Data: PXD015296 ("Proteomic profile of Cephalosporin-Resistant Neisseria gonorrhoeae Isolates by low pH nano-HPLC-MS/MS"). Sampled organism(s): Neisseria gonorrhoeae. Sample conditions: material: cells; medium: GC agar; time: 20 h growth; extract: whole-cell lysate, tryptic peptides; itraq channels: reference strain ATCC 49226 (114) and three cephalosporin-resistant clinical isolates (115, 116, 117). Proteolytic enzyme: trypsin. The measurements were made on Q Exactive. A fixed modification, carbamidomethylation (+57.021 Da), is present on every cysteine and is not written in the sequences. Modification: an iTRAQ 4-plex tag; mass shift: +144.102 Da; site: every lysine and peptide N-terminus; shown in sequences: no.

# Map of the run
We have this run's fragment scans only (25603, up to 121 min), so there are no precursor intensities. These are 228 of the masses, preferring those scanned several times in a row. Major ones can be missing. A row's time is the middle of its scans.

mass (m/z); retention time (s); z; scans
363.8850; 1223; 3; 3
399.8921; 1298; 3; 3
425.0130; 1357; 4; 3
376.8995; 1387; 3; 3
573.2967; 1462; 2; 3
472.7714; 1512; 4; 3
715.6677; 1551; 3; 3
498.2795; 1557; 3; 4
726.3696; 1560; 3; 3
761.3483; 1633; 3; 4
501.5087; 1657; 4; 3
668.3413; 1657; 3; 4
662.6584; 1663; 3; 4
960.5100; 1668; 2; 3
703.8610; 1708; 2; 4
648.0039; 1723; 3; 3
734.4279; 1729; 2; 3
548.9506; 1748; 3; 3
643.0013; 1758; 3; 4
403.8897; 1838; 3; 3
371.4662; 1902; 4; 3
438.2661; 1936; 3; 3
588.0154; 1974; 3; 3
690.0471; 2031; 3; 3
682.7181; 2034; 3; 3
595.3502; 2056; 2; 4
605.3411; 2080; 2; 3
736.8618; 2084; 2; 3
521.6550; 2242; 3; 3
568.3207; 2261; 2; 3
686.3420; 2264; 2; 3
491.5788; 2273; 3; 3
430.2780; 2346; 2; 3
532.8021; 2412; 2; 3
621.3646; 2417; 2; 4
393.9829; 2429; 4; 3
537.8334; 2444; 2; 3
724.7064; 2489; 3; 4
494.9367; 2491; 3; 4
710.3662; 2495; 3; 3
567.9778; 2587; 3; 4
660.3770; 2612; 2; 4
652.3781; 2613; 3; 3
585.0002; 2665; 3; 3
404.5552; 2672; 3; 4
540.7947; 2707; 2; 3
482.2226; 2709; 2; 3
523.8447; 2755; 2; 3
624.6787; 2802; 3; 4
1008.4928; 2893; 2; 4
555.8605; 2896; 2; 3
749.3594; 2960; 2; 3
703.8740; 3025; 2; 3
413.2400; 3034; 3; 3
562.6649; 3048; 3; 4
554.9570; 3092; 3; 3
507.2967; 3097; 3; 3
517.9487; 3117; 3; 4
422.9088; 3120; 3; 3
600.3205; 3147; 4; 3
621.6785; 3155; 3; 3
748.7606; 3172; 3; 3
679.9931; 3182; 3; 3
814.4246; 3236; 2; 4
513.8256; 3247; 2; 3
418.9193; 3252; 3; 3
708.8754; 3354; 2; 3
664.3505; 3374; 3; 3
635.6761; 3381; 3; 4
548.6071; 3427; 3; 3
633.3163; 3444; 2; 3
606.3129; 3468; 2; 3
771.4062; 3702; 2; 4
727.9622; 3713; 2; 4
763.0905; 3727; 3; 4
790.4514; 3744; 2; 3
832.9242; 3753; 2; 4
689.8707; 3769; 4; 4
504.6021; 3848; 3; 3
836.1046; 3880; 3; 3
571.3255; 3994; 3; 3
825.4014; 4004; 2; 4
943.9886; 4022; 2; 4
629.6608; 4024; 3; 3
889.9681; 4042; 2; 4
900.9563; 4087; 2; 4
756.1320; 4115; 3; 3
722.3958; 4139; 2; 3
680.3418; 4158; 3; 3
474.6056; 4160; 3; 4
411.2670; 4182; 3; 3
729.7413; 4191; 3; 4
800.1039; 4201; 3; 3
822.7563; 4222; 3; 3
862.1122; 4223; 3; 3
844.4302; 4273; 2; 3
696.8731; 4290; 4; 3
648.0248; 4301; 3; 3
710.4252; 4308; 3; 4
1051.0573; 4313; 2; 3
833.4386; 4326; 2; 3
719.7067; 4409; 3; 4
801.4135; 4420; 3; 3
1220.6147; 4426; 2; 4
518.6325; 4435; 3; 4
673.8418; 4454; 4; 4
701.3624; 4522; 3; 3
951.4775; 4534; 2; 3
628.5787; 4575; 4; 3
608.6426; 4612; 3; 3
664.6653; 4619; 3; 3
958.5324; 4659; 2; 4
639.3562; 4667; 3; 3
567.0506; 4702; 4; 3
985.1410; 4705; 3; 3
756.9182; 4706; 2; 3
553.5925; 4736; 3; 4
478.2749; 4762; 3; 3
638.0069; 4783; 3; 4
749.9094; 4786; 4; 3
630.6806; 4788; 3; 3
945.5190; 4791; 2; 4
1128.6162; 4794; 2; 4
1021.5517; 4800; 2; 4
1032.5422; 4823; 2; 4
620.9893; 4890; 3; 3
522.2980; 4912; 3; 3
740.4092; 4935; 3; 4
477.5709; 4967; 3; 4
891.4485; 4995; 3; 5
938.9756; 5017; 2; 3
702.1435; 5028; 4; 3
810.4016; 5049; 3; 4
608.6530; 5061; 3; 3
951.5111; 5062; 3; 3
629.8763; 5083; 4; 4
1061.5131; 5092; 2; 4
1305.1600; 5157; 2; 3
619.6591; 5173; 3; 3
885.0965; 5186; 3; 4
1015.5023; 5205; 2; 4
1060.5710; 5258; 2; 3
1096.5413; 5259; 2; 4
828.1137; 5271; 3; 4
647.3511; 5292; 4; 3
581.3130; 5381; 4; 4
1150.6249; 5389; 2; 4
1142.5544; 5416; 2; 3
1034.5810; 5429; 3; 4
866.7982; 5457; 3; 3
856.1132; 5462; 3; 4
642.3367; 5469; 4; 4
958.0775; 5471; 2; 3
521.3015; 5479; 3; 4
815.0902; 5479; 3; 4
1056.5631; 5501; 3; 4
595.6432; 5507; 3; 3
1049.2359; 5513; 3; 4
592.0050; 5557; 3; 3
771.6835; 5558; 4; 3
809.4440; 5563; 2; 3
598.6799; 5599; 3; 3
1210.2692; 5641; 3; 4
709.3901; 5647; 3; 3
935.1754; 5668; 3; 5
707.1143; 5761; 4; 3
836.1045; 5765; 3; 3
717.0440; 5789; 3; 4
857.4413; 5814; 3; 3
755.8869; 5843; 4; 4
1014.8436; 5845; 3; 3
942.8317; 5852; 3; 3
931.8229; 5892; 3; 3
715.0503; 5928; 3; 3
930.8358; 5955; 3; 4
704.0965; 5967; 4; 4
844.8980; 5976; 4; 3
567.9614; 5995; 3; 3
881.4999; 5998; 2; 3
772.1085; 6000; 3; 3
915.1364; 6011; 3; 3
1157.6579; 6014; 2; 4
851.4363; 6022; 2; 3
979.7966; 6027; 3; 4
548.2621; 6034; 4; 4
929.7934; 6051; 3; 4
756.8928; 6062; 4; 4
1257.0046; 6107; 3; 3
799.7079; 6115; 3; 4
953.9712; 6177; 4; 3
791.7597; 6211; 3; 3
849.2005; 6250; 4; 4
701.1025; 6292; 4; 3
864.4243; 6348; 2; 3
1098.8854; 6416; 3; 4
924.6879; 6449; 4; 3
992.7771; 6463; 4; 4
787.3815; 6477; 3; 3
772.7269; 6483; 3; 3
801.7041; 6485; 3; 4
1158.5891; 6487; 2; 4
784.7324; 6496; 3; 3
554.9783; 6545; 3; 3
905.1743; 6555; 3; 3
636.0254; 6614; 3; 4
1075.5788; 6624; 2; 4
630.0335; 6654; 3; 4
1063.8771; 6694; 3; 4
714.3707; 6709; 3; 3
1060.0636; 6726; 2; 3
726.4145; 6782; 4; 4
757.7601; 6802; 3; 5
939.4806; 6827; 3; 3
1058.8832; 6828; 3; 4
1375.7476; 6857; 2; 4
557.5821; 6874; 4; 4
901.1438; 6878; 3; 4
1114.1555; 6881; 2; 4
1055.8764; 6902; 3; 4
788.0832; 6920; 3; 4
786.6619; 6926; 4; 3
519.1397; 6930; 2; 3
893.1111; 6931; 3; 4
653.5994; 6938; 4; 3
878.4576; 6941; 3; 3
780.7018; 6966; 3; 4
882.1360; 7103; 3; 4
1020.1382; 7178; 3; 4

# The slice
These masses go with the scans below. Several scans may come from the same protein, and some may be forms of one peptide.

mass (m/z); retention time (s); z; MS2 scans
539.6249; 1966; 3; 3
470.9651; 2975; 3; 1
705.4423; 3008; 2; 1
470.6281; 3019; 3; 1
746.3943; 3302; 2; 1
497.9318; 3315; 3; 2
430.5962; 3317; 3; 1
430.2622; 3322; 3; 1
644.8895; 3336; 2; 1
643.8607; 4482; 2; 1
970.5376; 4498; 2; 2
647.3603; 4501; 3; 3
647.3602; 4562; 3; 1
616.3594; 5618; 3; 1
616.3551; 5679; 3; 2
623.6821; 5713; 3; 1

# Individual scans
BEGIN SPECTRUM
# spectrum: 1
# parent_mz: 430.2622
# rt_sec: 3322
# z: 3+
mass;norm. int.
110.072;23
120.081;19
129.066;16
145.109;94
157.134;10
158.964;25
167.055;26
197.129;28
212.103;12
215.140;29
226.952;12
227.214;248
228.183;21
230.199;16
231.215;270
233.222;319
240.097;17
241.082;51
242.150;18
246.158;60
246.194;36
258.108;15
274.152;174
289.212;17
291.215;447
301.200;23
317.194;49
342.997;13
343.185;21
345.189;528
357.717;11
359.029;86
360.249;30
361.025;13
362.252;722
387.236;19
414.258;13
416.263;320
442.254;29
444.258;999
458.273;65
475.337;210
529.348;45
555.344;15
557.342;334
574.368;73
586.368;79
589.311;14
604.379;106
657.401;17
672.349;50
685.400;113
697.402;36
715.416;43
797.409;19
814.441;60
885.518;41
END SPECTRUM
Matched peaks: y1+ +K = 291.215; y2+ +A = 362.252; y3+ +L = 475.337; y4+ +E = 604.379; b1+ +E = 274.152; b2+ +A = 345.189; b3+ +V = 444.258; b4+ +L = 557.342; b5+ +Q = 685.400; b6+ +E = 814.441; y4-H2O+ = 586.368; y5-NH3+ = 715.416; y5-H2O++ = 357.717; y6-H2O++ = 414.258; b6-NH3+ = 797.409; a1+ = 246.158; a2+ = 317.194; a3+ = 416.263; a4+ = 529.348; internal-QE-H2O = 240.097; internal-LQ = 242.150; internal-QE = 258.108; whole tag = 145.109
Likeliest peptide: EAVLQELAK (confidence 99%)
From: Ribonuclease G (rng, A0AAQ1DV65)

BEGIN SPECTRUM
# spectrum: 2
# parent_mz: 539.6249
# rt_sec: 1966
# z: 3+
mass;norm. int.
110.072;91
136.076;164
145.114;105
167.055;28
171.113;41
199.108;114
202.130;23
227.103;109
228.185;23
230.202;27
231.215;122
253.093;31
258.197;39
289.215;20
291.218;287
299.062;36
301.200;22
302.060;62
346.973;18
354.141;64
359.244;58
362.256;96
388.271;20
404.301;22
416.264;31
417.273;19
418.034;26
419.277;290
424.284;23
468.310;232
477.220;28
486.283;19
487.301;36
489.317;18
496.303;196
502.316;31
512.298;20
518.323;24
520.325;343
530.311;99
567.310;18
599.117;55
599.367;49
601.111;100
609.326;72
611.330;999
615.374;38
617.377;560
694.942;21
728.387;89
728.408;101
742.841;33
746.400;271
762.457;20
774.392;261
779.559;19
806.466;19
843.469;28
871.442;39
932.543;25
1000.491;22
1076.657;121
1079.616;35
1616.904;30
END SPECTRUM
Matched peaks: y1+ +K = 291.218; y2+ +A = 362.256; y3+ +G = 419.277; y4+ +T = 520.325; y5+ +P = 617.377; y7+ +PE = 843.469; b1+ +I = 258.197; b2+ +T = 359.244; b3+ +H = 496.303; b4+ +D = 611.330; b5+ +Y = 774.392; b6+ +P = 871.442; b7+ +E = 1000.491; y4-H2O+ = 502.316; y5-H2O+ = 599.367; y6-H2O+ = 728.408; a1+ = 230.202; a3+ = 468.310; a5+ = 746.400; internal-PT-CO = 171.113; internal-PT = 199.108; internal-PE = 227.103; internal-HD = 253.093; internal-THD = 354.141; imm(H) = 110.072; imm(Y) = 136.076
Likeliest peptide: ITHDYPEPTGAK (confidence 99%)
From: Opacity protein opA65 (Q04885)

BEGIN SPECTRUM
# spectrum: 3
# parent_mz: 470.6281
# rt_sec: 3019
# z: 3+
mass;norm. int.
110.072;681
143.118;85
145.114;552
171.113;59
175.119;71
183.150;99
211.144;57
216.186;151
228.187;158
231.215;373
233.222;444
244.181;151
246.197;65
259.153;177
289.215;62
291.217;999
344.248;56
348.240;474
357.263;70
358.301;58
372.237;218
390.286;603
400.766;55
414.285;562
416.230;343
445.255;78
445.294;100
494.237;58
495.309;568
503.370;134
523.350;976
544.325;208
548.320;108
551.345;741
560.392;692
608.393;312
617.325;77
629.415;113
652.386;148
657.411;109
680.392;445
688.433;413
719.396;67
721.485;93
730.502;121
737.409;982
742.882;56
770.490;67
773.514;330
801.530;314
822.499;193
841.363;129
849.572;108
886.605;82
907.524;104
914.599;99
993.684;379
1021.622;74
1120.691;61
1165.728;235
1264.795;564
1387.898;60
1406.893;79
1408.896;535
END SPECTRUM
Matched peaks: y1+ +K = 291.217; y2+ +V = 390.286; y3+ +L = 503.370; y4+ +G = 560.392; y6+ +GI = 730.502; b1+ +V = 244.181; b2+ +L = 357.263; b3+ +G = 414.285; b4+ +H = 551.345; b5+ +E = 680.392; b6+ +G = 737.409; b8+ +IG = 907.524; b6-H2O+ = 719.396; b8-H2O++ = 445.255; a1+ = 216.186; a4+ = 523.350; imm(H) = 110.072
Likeliest peptide: VLGHEGIGLVK (confidence 99%)
From: alcohol dehydrogenase (adhP, Q5F6V3)

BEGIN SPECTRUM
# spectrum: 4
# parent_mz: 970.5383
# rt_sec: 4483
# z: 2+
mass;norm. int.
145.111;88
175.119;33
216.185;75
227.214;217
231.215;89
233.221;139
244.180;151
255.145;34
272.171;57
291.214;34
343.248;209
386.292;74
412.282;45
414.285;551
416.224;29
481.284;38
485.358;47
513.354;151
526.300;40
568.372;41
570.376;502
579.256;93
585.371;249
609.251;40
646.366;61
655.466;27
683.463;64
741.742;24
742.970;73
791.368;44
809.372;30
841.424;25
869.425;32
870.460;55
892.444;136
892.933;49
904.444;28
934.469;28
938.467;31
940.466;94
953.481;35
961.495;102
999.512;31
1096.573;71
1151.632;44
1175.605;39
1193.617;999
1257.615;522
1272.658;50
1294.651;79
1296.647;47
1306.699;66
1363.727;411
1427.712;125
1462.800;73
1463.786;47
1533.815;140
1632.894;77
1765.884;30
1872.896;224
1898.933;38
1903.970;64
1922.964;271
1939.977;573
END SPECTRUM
Matched peaks: y1+ +R = 175.119; y2+ +P = 272.171; y5+ +LSI = 585.371; y8+ +SM[Oxidation]D = 934.469; y11+ +PPE = 1257.615; y13+ +GL = 1427.712; b1+ +V = 244.180; b2+ +V = 343.248; b3+ +A = 414.285; b4+ +V = 513.354; b5+ +G = 570.376; b6+ +L = 683.463; y2-NH3+ = 255.145; y9-CH4SO+ = 999.512; y10-CH4SO+ = 1096.573; y11-CH4SO+ = 1193.617; y12-CH4SO+ = 1306.699; y13-CH4SO+ = 1363.727; y14-CH4SO+ = 1462.800; y16-CH4SO+ = 1632.894; a1+ = 216.185; a3+ = 386.292; a4+ = 485.358; a6+ = 655.466; whole tag = 145.111
Likeliest peptide: VVAVGLPPESM[Oxidation]DLSIPR (confidence 99%)
From: alcohol dehydrogenase (adhP, Q5F6V3)

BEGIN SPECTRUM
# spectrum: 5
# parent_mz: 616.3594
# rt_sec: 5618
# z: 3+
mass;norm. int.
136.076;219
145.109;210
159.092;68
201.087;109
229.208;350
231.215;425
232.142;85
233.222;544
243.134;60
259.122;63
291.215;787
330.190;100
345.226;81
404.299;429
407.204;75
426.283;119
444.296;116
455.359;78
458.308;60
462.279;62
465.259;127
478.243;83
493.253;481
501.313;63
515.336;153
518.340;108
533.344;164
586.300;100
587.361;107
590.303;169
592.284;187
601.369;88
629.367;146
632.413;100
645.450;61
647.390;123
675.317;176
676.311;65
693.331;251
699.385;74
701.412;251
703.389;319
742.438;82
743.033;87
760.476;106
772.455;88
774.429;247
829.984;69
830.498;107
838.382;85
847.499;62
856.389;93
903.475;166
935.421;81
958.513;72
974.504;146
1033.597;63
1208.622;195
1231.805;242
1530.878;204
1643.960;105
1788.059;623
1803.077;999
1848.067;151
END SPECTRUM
Matched peaks: y1+ +K = 291.215; y2+ +I = 404.299; y3+ +N = 518.340; y4+ +E = 647.390; y5+ +L = 760.476; b2+ +GQ = 330.190; b3+ +Y = 493.253; b4+ +P = 590.303; b5+ +I = 703.389; b6+ +A = 774.429; b7+ +E = 903.475; b8+ +A = 974.504; y3-NH3+ = 501.313; y4-H2O+ = 629.367; a3+ = 465.259; imm(Y) = 136.076; whole tag = 145.109
Likeliest peptide: GQYPIAEALLENIK (confidence 90%)
From: Type II restriction enzyme NgoBI (ngoBIR, Q50973)

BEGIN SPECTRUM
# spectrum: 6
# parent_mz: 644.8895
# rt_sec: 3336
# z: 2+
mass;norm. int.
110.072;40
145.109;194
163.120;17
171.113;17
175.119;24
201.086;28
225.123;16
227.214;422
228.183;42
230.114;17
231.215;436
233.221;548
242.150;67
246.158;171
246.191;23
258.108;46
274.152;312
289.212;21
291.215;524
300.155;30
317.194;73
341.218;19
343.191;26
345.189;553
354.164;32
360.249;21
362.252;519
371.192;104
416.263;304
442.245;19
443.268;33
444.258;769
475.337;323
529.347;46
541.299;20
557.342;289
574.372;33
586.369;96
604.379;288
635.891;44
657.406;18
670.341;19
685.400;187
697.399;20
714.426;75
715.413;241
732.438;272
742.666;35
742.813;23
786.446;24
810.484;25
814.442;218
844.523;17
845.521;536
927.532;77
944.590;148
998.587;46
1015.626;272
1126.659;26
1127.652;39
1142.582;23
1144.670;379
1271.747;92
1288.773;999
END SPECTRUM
The same neutral mass as scan 1, in a different charge state and at about the same time. Shared peaks include that scan's b3+, b4+, b5+, b6+, y1+, y2+, y3+ and y4+.
Matched peaks: y1+ +K = 291.215; y2+ +A = 362.252; y3+ +L = 475.337; y4+ +E = 604.379; y5+ +Q = 732.438; y6+ +L = 845.521; y7+ +V = 944.590; y8+ +A = 1015.626; b1+ +E = 274.152; b2+ +A = 345.189; b3+ +V = 444.258; b4+ +L = 557.342; b5+ +Q = 685.400; b6+ +E = 814.442; b7+ +L = 927.532; y4-H2O+ = 586.369; y5-H2O+ = 714.426; y5-NH3+ = 715.413; a1+ = 246.158; a2+ = 317.194; a3+ = 416.263; a4+ = 529.347; a5+ = 657.406; a6+ = 786.446; parent-H2O++ = 635.891; parent+ = 1288.773; internal-AV = 171.113; internal-QE-CO = 230.114; internal-LQ = 242.150; internal-QE = 258.108; internal-VLQ = 341.218; internal-LQE = 371.192; whole tag = 145.109
Likeliest peptide: EAVLQELAK (confidence 99%)
From: Ribonuclease G (rng, A0AAQ1DV65)

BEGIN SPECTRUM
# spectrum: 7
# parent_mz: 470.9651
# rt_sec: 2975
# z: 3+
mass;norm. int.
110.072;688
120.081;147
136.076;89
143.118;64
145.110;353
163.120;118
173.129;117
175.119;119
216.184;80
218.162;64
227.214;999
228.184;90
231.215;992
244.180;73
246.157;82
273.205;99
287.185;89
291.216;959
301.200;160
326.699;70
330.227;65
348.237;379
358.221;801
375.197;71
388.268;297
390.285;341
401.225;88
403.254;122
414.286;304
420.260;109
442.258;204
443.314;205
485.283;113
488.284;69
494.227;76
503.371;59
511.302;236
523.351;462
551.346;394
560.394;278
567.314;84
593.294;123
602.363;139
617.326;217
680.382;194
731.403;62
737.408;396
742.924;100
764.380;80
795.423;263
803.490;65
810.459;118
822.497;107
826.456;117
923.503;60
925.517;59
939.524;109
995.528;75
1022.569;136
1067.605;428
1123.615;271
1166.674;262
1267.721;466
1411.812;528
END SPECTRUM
Matched peaks: y1+ +K = 291.216; y2+ +V = 390.285; y3+ +L = 503.371; y4+ +G = 560.394; b1+ +V = 244.180; b3+ +LG = 414.286; b4+ +H = 551.346; b5+ +E = 680.382; b6+ +G = 737.408; y1-H2O+ = 273.205; a1+ = 216.184; a4+ = 523.351; imm(H) = 110.072; whole tag = 145.110
Likeliest peptide: VLGHEGIGLVK with an M+1 precursor (confidence 98%)
From: alcohol dehydrogenase (adhP, Q5F6V3)

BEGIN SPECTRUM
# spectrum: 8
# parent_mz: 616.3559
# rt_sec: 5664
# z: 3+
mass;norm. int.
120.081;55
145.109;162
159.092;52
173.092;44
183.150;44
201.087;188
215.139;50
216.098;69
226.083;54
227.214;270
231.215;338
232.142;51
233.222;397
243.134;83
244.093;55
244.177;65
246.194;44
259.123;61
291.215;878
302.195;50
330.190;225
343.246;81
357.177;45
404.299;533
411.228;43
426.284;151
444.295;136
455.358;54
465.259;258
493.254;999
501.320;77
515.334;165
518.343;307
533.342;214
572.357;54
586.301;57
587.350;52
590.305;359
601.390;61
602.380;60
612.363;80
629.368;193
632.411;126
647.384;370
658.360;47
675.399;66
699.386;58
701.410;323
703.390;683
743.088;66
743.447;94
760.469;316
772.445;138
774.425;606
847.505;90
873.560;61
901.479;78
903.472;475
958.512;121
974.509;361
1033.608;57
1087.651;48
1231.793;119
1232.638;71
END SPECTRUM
The same precursor as scan 5. The peaks in common include that scan's b6+, b7+, b8+, y1+, y2+, y3+, y4+ and y5+.
Matched peaks: y1+ +K = 291.215; y2+ +I = 404.299; y3+ +N = 518.343; y4+ +E = 647.384; y5+ +L = 760.469; y6+ +L = 873.560; b2+ +GQ = 330.190; b3+ +Y = 493.254; b4+ +P = 590.305; b5+ +I = 703.390; b6+ +A = 774.425; b7+ +E = 903.472; b8+ +A = 974.509; y3-NH3+ = 501.320; y5-NH3+ = 743.447; a2+ = 302.195; a3+ = 465.259; a5+ = 675.399; internal-AE-CO = 173.092; internal-AE = 201.087; internal-LE-CO = 215.139; internal-EN-CO = 216.098; internal-EN-H2O = 226.083; internal-LE = 243.134; internal-EN = 244.093; internal-LEN = 357.177; whole tag = 145.109
Likeliest peptide: GQYPIAEALLENIK (confidence 99%)
From: Type II restriction enzyme NgoBI (ngoBIR, Q50973)

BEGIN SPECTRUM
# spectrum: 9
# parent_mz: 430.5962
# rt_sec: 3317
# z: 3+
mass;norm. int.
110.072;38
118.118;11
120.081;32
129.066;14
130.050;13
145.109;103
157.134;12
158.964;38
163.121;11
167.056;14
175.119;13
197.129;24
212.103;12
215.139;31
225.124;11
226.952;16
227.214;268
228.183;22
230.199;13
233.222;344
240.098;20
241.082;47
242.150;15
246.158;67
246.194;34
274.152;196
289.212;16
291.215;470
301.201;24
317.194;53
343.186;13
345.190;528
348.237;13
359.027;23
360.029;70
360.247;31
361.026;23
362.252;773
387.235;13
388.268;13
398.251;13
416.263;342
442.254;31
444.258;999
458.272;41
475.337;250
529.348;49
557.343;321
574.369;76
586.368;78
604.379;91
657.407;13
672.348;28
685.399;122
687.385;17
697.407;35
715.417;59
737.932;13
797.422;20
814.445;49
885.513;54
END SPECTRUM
Matched peaks: y1+ +K = 291.215; y2+ +A = 362.252; y3+ +L = 475.337; y4+ +E = 604.379; b1+ +E = 274.152; b2+ +A = 345.190; b3+ +V = 444.258; b4+ +L = 557.343; b5+ +Q = 685.399; b6+ +E = 814.445; y4-H2O+ = 586.368; y5-NH3+ = 715.417; b6-NH3+ = 797.422; a1+ = 246.158; a2+ = 317.194; a3+ = 416.263; a4+ = 529.348; a5+ = 657.407; internal-LQ = 242.150; whole tag = 145.109
Likeliest peptide: EAVLQELAK with an M+1 precursor (confidence 99%)
From: Ribonuclease G (rng, A0AAQ1DV65)

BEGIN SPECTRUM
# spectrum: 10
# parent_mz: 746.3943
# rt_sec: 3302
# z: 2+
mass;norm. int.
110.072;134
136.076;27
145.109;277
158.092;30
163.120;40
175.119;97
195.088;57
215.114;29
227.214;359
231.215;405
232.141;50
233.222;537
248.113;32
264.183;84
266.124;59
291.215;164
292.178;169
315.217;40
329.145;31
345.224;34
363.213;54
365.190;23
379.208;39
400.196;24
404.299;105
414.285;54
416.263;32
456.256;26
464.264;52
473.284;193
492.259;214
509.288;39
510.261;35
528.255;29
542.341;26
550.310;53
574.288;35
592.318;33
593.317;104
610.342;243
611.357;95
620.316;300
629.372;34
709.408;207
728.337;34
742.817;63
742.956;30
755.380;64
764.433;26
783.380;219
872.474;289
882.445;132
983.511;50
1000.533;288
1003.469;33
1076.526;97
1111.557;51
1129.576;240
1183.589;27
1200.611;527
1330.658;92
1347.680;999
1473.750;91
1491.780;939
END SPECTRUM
Matched peaks: y1+ +R = 175.119; y2+ +G = 232.141; y3+ +L = 345.224; y4+ +A = 416.263; y5+ +G = 473.284; y6+ +H = 610.342; y7+ +V = 709.408; y8+ +Y = 872.474; y9+ +Q = 1000.533; y10+ +E = 1129.576; y11+ +A = 1200.611; b1+ +F = 292.178; b2+ +A = 363.213; b3+ +E = 492.259; b4+ +Q = 620.316; b5+ +Y = 783.380; b6+ +V = 882.445; b7++ +H = 510.261; b8+ +G = 1076.526; b9++ +A = 574.288; y1-NH3+ = 158.092; y2-NH3+ = 215.114; y5-NH3+ = 456.256; y6-NH3+ = 593.317; y9-NH3+ = 983.511; y10-H2O+ = 1111.557; y11-NH3+ = 1183.589; a1+ = 264.183; a3+ = 464.264; a4+ = 592.318; a5+ = 755.380; parent+ = 1491.780; internal-HG = 195.088; internal-HGA = 266.124; internal-AEQ = 329.145; internal-VHGA = 365.190; internal-HGAL = 379.208; internal-YVH = 400.196; internal-QYVH = 528.255; imm(H) = 110.072; imm(Y) = 136.076; whole tag = 145.109
Likeliest peptide: FAEQYVHGALGR (confidence 99%)
From: Ribonuclease G (rng, A0AAQ1DV65)

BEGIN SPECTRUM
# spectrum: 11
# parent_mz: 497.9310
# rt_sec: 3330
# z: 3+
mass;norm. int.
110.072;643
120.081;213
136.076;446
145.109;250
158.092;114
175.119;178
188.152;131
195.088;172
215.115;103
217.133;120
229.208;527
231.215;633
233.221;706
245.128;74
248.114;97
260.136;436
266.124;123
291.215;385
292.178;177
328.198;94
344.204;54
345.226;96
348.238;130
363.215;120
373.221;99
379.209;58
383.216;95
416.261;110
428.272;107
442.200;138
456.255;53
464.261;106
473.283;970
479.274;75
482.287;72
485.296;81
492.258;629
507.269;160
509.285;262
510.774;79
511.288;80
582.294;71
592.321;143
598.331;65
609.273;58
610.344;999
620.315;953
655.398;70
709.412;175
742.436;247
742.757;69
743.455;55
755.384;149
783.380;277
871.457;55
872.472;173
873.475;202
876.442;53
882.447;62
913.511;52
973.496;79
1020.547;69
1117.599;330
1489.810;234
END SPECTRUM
The same neutral mass as scan 10, in a different charge state and at about the same time. Recurring here: that scan's b6+, y1+, y3+, y4+, y5+, y6+, y7+ and y8+.
Matched peaks: y1+ +R = 175.119; y3+ +LG = 345.226; y4+ +A = 416.261; y5+ +G = 473.283; y6+ +H = 610.344; y7+ +V = 709.412; y8+ +Y = 872.472; b1+ +F = 292.178; b2+ +A = 363.215; b3+ +E = 492.258; b4+ +Q = 620.315; b5+ +Y = 783.380; b6+ +V = 882.447; y1-NH3+ = 158.092; y2-NH3+ = 215.115; y3-NH3+ = 328.198; y5-NH3+ = 456.255; a3+ = 464.261; a4+ = 592.321; a5+ = 755.384; internal-HG = 195.088; internal-HGA = 266.124; internal-HGAL = 379.209; imm(H) = 110.072; imm(F) = 120.081; imm(Y) = 136.076; whole tag = 145.109
Likeliest peptide: FAEQYVHGALGR (confidence 99%)
From: Ribonuclease G (rng, A0AAQ1DV65)

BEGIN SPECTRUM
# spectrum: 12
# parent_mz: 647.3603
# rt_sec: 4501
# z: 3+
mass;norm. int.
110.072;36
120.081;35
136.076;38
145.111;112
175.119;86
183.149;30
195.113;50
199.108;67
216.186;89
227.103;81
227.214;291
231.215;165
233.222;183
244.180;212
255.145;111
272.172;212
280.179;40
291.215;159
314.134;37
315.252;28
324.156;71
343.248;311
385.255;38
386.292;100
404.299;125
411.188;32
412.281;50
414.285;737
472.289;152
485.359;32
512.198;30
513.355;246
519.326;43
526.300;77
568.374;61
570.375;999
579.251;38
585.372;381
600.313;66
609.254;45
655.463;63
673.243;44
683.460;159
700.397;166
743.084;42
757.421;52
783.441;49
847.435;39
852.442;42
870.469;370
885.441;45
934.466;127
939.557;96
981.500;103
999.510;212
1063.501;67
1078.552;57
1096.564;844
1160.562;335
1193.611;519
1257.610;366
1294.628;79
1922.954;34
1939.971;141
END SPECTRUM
Same neutral mass as scan 4, in a different charge state and at about the same time. Recurring here: that scan's b4+, b5+, b6+, y1+, y2+, y5+, y8+ and y11+.
Matched peaks: y1+ +R = 175.119; y2+ +P = 272.172; y3+ +I = 385.255; y4+ +S = 472.289; y5+ +L = 585.372; y6+ +D = 700.397; y7+ +M[Oxidation] = 847.435; y8+ +S = 934.466; y9+ +E = 1063.501; y10+ +P = 1160.562; y11+ +P = 1257.610; b1+ +V = 244.180; b2+ +V = 343.248; b3+ +A = 414.285; b4+ +V = 513.355; b5+ +G = 570.375; b6+ +L = 683.460; y2-NH3+ = 255.145; y7-CH4SO+ = 783.441; y8-CH4SO+ = 870.469; y9-CH4SO+ = 999.510; y10-CH4SO+ = 1096.564; y11-CH4SO+ = 1193.611; a1+ = 216.186; a2+ = 315.252; a3+ = 386.292; a4+ = 485.359; a6+ = 655.463; internal-PP = 195.113; internal-PE-CO = 199.108; internal-PE = 227.103; internal-PES = 314.134; internal-PPE = 324.156; internal-PPES = 411.188; whole tag = 145.111
Likeliest peptide: VVAVGLPPESM[Oxidation]DLSIPR (confidence 99%)
From: alcohol dehydrogenase (adhP, Q5F6V3)

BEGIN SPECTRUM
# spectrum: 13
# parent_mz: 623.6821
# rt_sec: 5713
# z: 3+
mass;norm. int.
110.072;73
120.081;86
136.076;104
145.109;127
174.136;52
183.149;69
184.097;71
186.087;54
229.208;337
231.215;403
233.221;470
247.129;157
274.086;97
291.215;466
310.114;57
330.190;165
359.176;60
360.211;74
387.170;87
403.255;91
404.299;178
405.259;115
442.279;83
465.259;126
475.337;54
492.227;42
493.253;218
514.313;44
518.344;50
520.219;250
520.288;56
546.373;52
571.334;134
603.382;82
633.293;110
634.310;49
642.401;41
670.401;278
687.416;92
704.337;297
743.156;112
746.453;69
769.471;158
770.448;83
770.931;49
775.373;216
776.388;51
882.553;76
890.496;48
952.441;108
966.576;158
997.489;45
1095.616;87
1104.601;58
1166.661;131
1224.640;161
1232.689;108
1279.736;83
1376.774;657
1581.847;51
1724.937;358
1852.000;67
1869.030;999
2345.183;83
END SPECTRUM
Relative to scan 5, the neutral mass is about 21.97 Da heavier. Recurring here: scan 5's b2+, b3+, y1+, y2+ and y3+.
Matched peaks: y1+ +K = 291.215; y2+ +I = 404.299; y3+ +N = 518.344; y7+ = 966.576; y8+ +E = 1095.616; y9+ +A = 1166.661; y10+ +I = 1279.736; b2+ +GQ = 330.190; b3+ +Y = 493.253; a1+ = 174.136; a3+ = 465.259; parent+ = 1869.030; imm(Y) = 136.076; whole tag = 145.109
Likeliest peptide: GQYPIAEALLENIK with a sodium ion in place of a proton (+21.982 Da) (unlocalised) (confidence 90%)
From: Type II restriction enzyme NgoBI (ngoBIR, Q50973)

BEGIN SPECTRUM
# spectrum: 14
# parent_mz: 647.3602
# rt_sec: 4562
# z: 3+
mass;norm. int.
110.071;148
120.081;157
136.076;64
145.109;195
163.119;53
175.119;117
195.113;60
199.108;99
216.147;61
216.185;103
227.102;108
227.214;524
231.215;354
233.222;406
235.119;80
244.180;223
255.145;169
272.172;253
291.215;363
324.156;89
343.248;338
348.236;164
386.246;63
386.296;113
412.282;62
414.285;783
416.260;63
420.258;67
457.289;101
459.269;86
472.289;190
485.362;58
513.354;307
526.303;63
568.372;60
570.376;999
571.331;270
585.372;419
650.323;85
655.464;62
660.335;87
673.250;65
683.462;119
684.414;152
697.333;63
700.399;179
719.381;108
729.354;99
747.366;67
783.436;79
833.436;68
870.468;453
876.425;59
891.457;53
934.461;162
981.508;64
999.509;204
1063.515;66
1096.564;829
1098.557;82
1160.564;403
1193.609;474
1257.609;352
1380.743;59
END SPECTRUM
The same precursor as scan 12. The peaks in common include scan 12's y2+, y4+, y5+, y6+, y8+, y9+, y10+ and y11+.
Matched peaks: y1+ +R = 175.119; y2+ +P = 272.172; y4+ +SI = 472.289; y5+ +L = 585.372; y6+ +D = 700.399; y8+ +SM[Oxidation] = 934.461; y9+ +E = 1063.515; y10+ +P = 1160.564; y11+ +P = 1257.609; b1+ +V = 244.180; b2+ +V = 343.248; b3+ +A = 414.285; b4+ +V = 513.354; b5+ +G = 570.376; b6+ +L = 683.462; y2-NH3+ = 255.145; y7-CH4SO+ = 783.436; y8-CH4SO+ = 870.468; y9-CH4SO+ = 999.509; y10-CH4SO+ = 1096.564; a1+ = 216.185; a3+ = 386.296; a4+ = 485.362; a6+ = 655.464; internal-PP = 195.113; internal-PE-CO = 199.108; internal-PE = 227.102; internal-PPE = 324.156; internal-PPESM[Oxidation]D = 673.250; whole tag = 145.109
Likeliest peptide: VVAVGLPPESM[Oxidation]DLSIPR (confidence 99%)
From: alcohol dehydrogenase (adhP, Q5F6V3)

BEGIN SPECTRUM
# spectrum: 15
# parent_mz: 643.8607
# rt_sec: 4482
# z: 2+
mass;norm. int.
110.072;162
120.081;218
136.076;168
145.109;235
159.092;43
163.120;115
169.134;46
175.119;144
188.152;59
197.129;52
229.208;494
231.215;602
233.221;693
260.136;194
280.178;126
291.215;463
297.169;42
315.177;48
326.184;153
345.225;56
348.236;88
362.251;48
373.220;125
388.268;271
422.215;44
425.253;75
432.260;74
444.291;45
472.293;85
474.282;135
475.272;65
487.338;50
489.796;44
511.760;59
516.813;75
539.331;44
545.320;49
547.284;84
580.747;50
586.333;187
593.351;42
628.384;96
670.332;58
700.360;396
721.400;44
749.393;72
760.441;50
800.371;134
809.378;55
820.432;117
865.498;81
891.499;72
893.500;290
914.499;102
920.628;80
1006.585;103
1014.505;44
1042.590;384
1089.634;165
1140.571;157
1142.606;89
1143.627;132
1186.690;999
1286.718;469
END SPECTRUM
Matched peaks: no ion series assigned
Likeliest peptide: unidentified

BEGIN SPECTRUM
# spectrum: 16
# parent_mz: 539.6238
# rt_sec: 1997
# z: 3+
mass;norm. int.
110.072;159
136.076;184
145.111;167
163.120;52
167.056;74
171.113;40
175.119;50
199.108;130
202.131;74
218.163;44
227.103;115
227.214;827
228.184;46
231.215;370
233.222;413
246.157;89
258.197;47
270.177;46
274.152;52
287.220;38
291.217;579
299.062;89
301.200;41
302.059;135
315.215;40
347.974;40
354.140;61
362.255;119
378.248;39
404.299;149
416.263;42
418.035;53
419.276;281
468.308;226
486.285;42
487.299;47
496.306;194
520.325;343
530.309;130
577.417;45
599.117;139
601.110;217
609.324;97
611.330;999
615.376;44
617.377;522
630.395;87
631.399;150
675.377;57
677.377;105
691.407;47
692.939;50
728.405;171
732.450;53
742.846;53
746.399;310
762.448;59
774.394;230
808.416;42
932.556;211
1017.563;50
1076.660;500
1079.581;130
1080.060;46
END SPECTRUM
Same precursor as scan 2. Recurring here: that scan's b3+, b4+, b5+, y1+, y2+, y3+, y4+ and y5+.
Matched peaks: y1+ +K = 291.217; y2+ +A = 362.255; y3+ +G = 419.276; y4+ +T = 520.325; y5+ +P = 617.377; b1+ +I = 258.197; b3+ +TH = 496.306; b4+ +D = 611.330; b5+ +Y = 774.394; y6-H2O+ = 728.405; a3+ = 468.308; a5+ = 746.399; internal-PT-CO = 171.113; internal-PT = 199.108; internal-PE = 227.103; imm(H) = 110.072; imm(Y) = 136.076; whole tag = 145.111
Likeliest peptide: ITHDYPEPTGAK (confidence 99%)
From: Opacity protein opA65 (Q04885)

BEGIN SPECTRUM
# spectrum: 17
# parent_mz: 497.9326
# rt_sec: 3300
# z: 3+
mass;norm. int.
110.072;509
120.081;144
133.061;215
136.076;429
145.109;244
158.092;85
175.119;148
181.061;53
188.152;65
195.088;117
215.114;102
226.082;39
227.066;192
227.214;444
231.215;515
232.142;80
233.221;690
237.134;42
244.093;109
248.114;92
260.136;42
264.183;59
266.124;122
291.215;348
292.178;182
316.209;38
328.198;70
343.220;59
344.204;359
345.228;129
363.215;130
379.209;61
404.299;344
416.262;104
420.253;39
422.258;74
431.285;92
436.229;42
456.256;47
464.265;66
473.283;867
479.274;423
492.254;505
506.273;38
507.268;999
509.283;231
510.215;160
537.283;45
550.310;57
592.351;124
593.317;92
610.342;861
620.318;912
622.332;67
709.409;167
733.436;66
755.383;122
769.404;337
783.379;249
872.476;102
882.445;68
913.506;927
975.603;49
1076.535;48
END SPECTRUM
Same neutral mass as scan 10, at another charge and at about the same time. The peaks in common include scan 10's y1+, y2+, y3+, y4+, y5+, y6+, y7+ and y8+.
Matched peaks: y1+ +R = 175.119; y2+ +G = 232.142; y3+ +L = 345.228; y4+ +A = 416.262; y5+ +G = 473.283; y6+ +H = 610.342; y7+ +V = 709.409; y8+ +Y = 872.476; b1+ +F = 292.178; b2+ +A = 363.215; b3+ +E = 492.254; b4+ +Q = 620.318; b5+ +Y = 783.379; b6+ +V = 882.445; b8+ +HG = 1076.535; y1-NH3+ = 158.092; y2-NH3+ = 215.114; y3-NH3+ = 328.198; y5-NH3+ = 456.256; y6-NH3+ = 593.317; a1+ = 264.183; a3+ = 464.265; a5+ = 755.383; internal-HG = 195.088; internal-VH = 237.134; internal-HGA = 266.124; internal-HGAL = 379.209; imm(H) = 110.072; imm(F) = 120.081; imm(Y) = 136.076; whole tag = 145.109
Likeliest peptide: FAEQYVHGALGR (confidence 99%)
From: Ribonuclease G (rng, A0AAQ1DV65)

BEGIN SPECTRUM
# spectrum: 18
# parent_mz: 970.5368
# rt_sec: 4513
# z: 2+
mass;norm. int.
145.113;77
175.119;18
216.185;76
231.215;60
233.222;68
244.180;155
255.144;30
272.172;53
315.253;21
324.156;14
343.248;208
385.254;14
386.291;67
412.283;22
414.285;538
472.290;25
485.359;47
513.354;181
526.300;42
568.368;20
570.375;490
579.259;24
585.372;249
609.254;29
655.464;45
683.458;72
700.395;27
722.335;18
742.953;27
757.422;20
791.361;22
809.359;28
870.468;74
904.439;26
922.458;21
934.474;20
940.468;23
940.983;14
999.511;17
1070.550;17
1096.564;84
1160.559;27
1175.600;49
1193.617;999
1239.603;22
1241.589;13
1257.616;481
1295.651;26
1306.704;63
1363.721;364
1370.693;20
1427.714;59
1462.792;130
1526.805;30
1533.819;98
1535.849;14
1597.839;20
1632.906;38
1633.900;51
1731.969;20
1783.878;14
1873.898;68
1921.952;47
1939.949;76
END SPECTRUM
The same neutral mass as scan 12, in a different charge state and at about the same time. The peaks in common include scan 12's y2+, y3+, y4+, y5+, y6+, y8+, y10+ and y11+.
Matched peaks: y1+ +R = 175.119; y2+ +P = 272.172; y3+ +I = 385.254; y4+ +S = 472.290; y5+ +L = 585.372; y6+ +D = 700.395; y8+ +SM[Oxidation] = 934.474; y10+ +PE = 1160.559; y11+ +P = 1257.616; y12+ +L = 1370.693; y13+ +G = 1427.714; y14+ +V = 1526.805; y15+ +A = 1597.839; b1+ +V = 244.180; b2+ +V = 343.248; b3+ +A = 414.285; b4+ +V = 513.354; b5+ +G = 570.375; b6+ +L = 683.458; y2-NH3+ = 255.144; y8-CH4SO+ = 870.468; y9-CH4SO+ = 999.511; y10-CH4SO+ = 1096.564; y11-CH4SO+ = 1193.617; y11-H2O+ = 1239.603; y12-CH4SO+ = 1306.704; y13-CH4SO+ = 1363.721; y14-CH4SO+ = 1462.792; y16-CH4SO+ = 1632.906; a1+ = 216.185; a2+ = 315.253; a3+ = 386.291; a4+ = 485.359; a6+ = 655.464; internal-PPE = 324.156; y16-CH4SO+ isotope = 1633.900
Likeliest peptide: VVAVGLPPESM[Oxidation]DLSIPR (confidence 99%)
From: alcohol dehydrogenase (adhP, Q5F6V3)

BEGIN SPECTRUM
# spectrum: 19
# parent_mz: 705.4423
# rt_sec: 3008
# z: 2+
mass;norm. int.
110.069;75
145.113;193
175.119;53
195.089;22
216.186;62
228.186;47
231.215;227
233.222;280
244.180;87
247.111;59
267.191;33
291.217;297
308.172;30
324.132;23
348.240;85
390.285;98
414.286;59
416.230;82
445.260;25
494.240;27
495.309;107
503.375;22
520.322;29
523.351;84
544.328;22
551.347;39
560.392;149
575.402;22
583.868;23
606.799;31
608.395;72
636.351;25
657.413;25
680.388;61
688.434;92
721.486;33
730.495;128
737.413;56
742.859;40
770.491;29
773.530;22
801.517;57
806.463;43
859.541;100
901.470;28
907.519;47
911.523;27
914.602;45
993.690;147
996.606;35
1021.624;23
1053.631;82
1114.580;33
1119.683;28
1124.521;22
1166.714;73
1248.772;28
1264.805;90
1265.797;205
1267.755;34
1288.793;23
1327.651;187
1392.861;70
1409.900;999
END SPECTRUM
Same neutral mass as scan 3, in a different charge state and at about the same time. Recurring here: that scan's b5+, b6+, b8+, y1+, y2+, y3+, y4+ and y6+.
Matched peaks: y1+ +K = 291.217; y2+ +V = 390.285; y3+ +L = 503.375; y4+ +G = 560.392; y6+ +GI = 730.495; y7+ +E = 859.541; y8+ +H = 996.606; y9+ +G = 1053.631; y10+ +L = 1166.714; y10++ = 583.868; b1+ +V = 244.180; b3+ +LG = 414.286; b4+ +H = 551.347; b5+ +E = 680.388; b6+ +G = 737.413; b8+ +IG = 907.519; b10+ +LV = 1119.683; b8-H2O++ = 445.260; a1+ = 216.186; a4+ = 523.351; internal-LGH = 308.172; internal-GHE = 324.132; imm(H) = 110.069
Likeliest peptide: VLGHEGIGLVK (confidence 99%)
From: alcohol dehydrogenase (adhP, Q5F6V3)

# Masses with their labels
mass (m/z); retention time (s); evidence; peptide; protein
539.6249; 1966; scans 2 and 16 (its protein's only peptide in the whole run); ITHDYPEPTGAK; Opacity protein opA65 (Q04885) (rests on one peptide)
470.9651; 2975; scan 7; VLGHEGIGLVK with an M+1 precursor; adhP
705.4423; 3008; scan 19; VLGHEGIGLVK; adhP
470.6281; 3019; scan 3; VLGHEGIGLVK; adhP
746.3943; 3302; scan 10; FAEQYVHGALGR; rng
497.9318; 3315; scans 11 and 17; FAEQYVHGALGR; rng
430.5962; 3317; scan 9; EAVLQELAK with an M+1 precursor; rng
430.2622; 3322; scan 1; EAVLQELAK; rng
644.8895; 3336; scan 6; EAVLQELAK; rng
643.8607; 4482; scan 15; unknown; -
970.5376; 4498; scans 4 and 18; VVAVGLPPESM[Oxidation]DLSIPR; adhP
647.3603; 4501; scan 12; VVAVGLPPESM[Oxidation]DLSIPR; adhP
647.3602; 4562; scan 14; VVAVGLPPESM[Oxidation]DLSIPR; adhP
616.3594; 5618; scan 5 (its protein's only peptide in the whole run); GQYPIAEALLENIK; ngoBIR (rests on one peptide)
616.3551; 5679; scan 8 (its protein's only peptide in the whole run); GQYPIAEALLENIK; ngoBIR (rests on one peptide)
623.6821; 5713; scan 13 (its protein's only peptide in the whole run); GQYPIAEALLENIK with a sodium ion in place of a proton (+21.982 Da) (unlocalised); ngoBIR (rests on one peptide)

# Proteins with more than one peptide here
- Scans 1, 6, 9, 10, 11 and 17: 2 peptides of Ribonuclease G (rng, A0AAQ1DV65). These scans cover residues 253-264 and 366-374 of its 497 residues.
- Scans 3, 4, 7, 12, 14, 18 and 19: 2 peptides of alcohol dehydrogenase (adhP, Q5F6V3). These scans cover residues 57-67 and 257-273 of its 346 residues.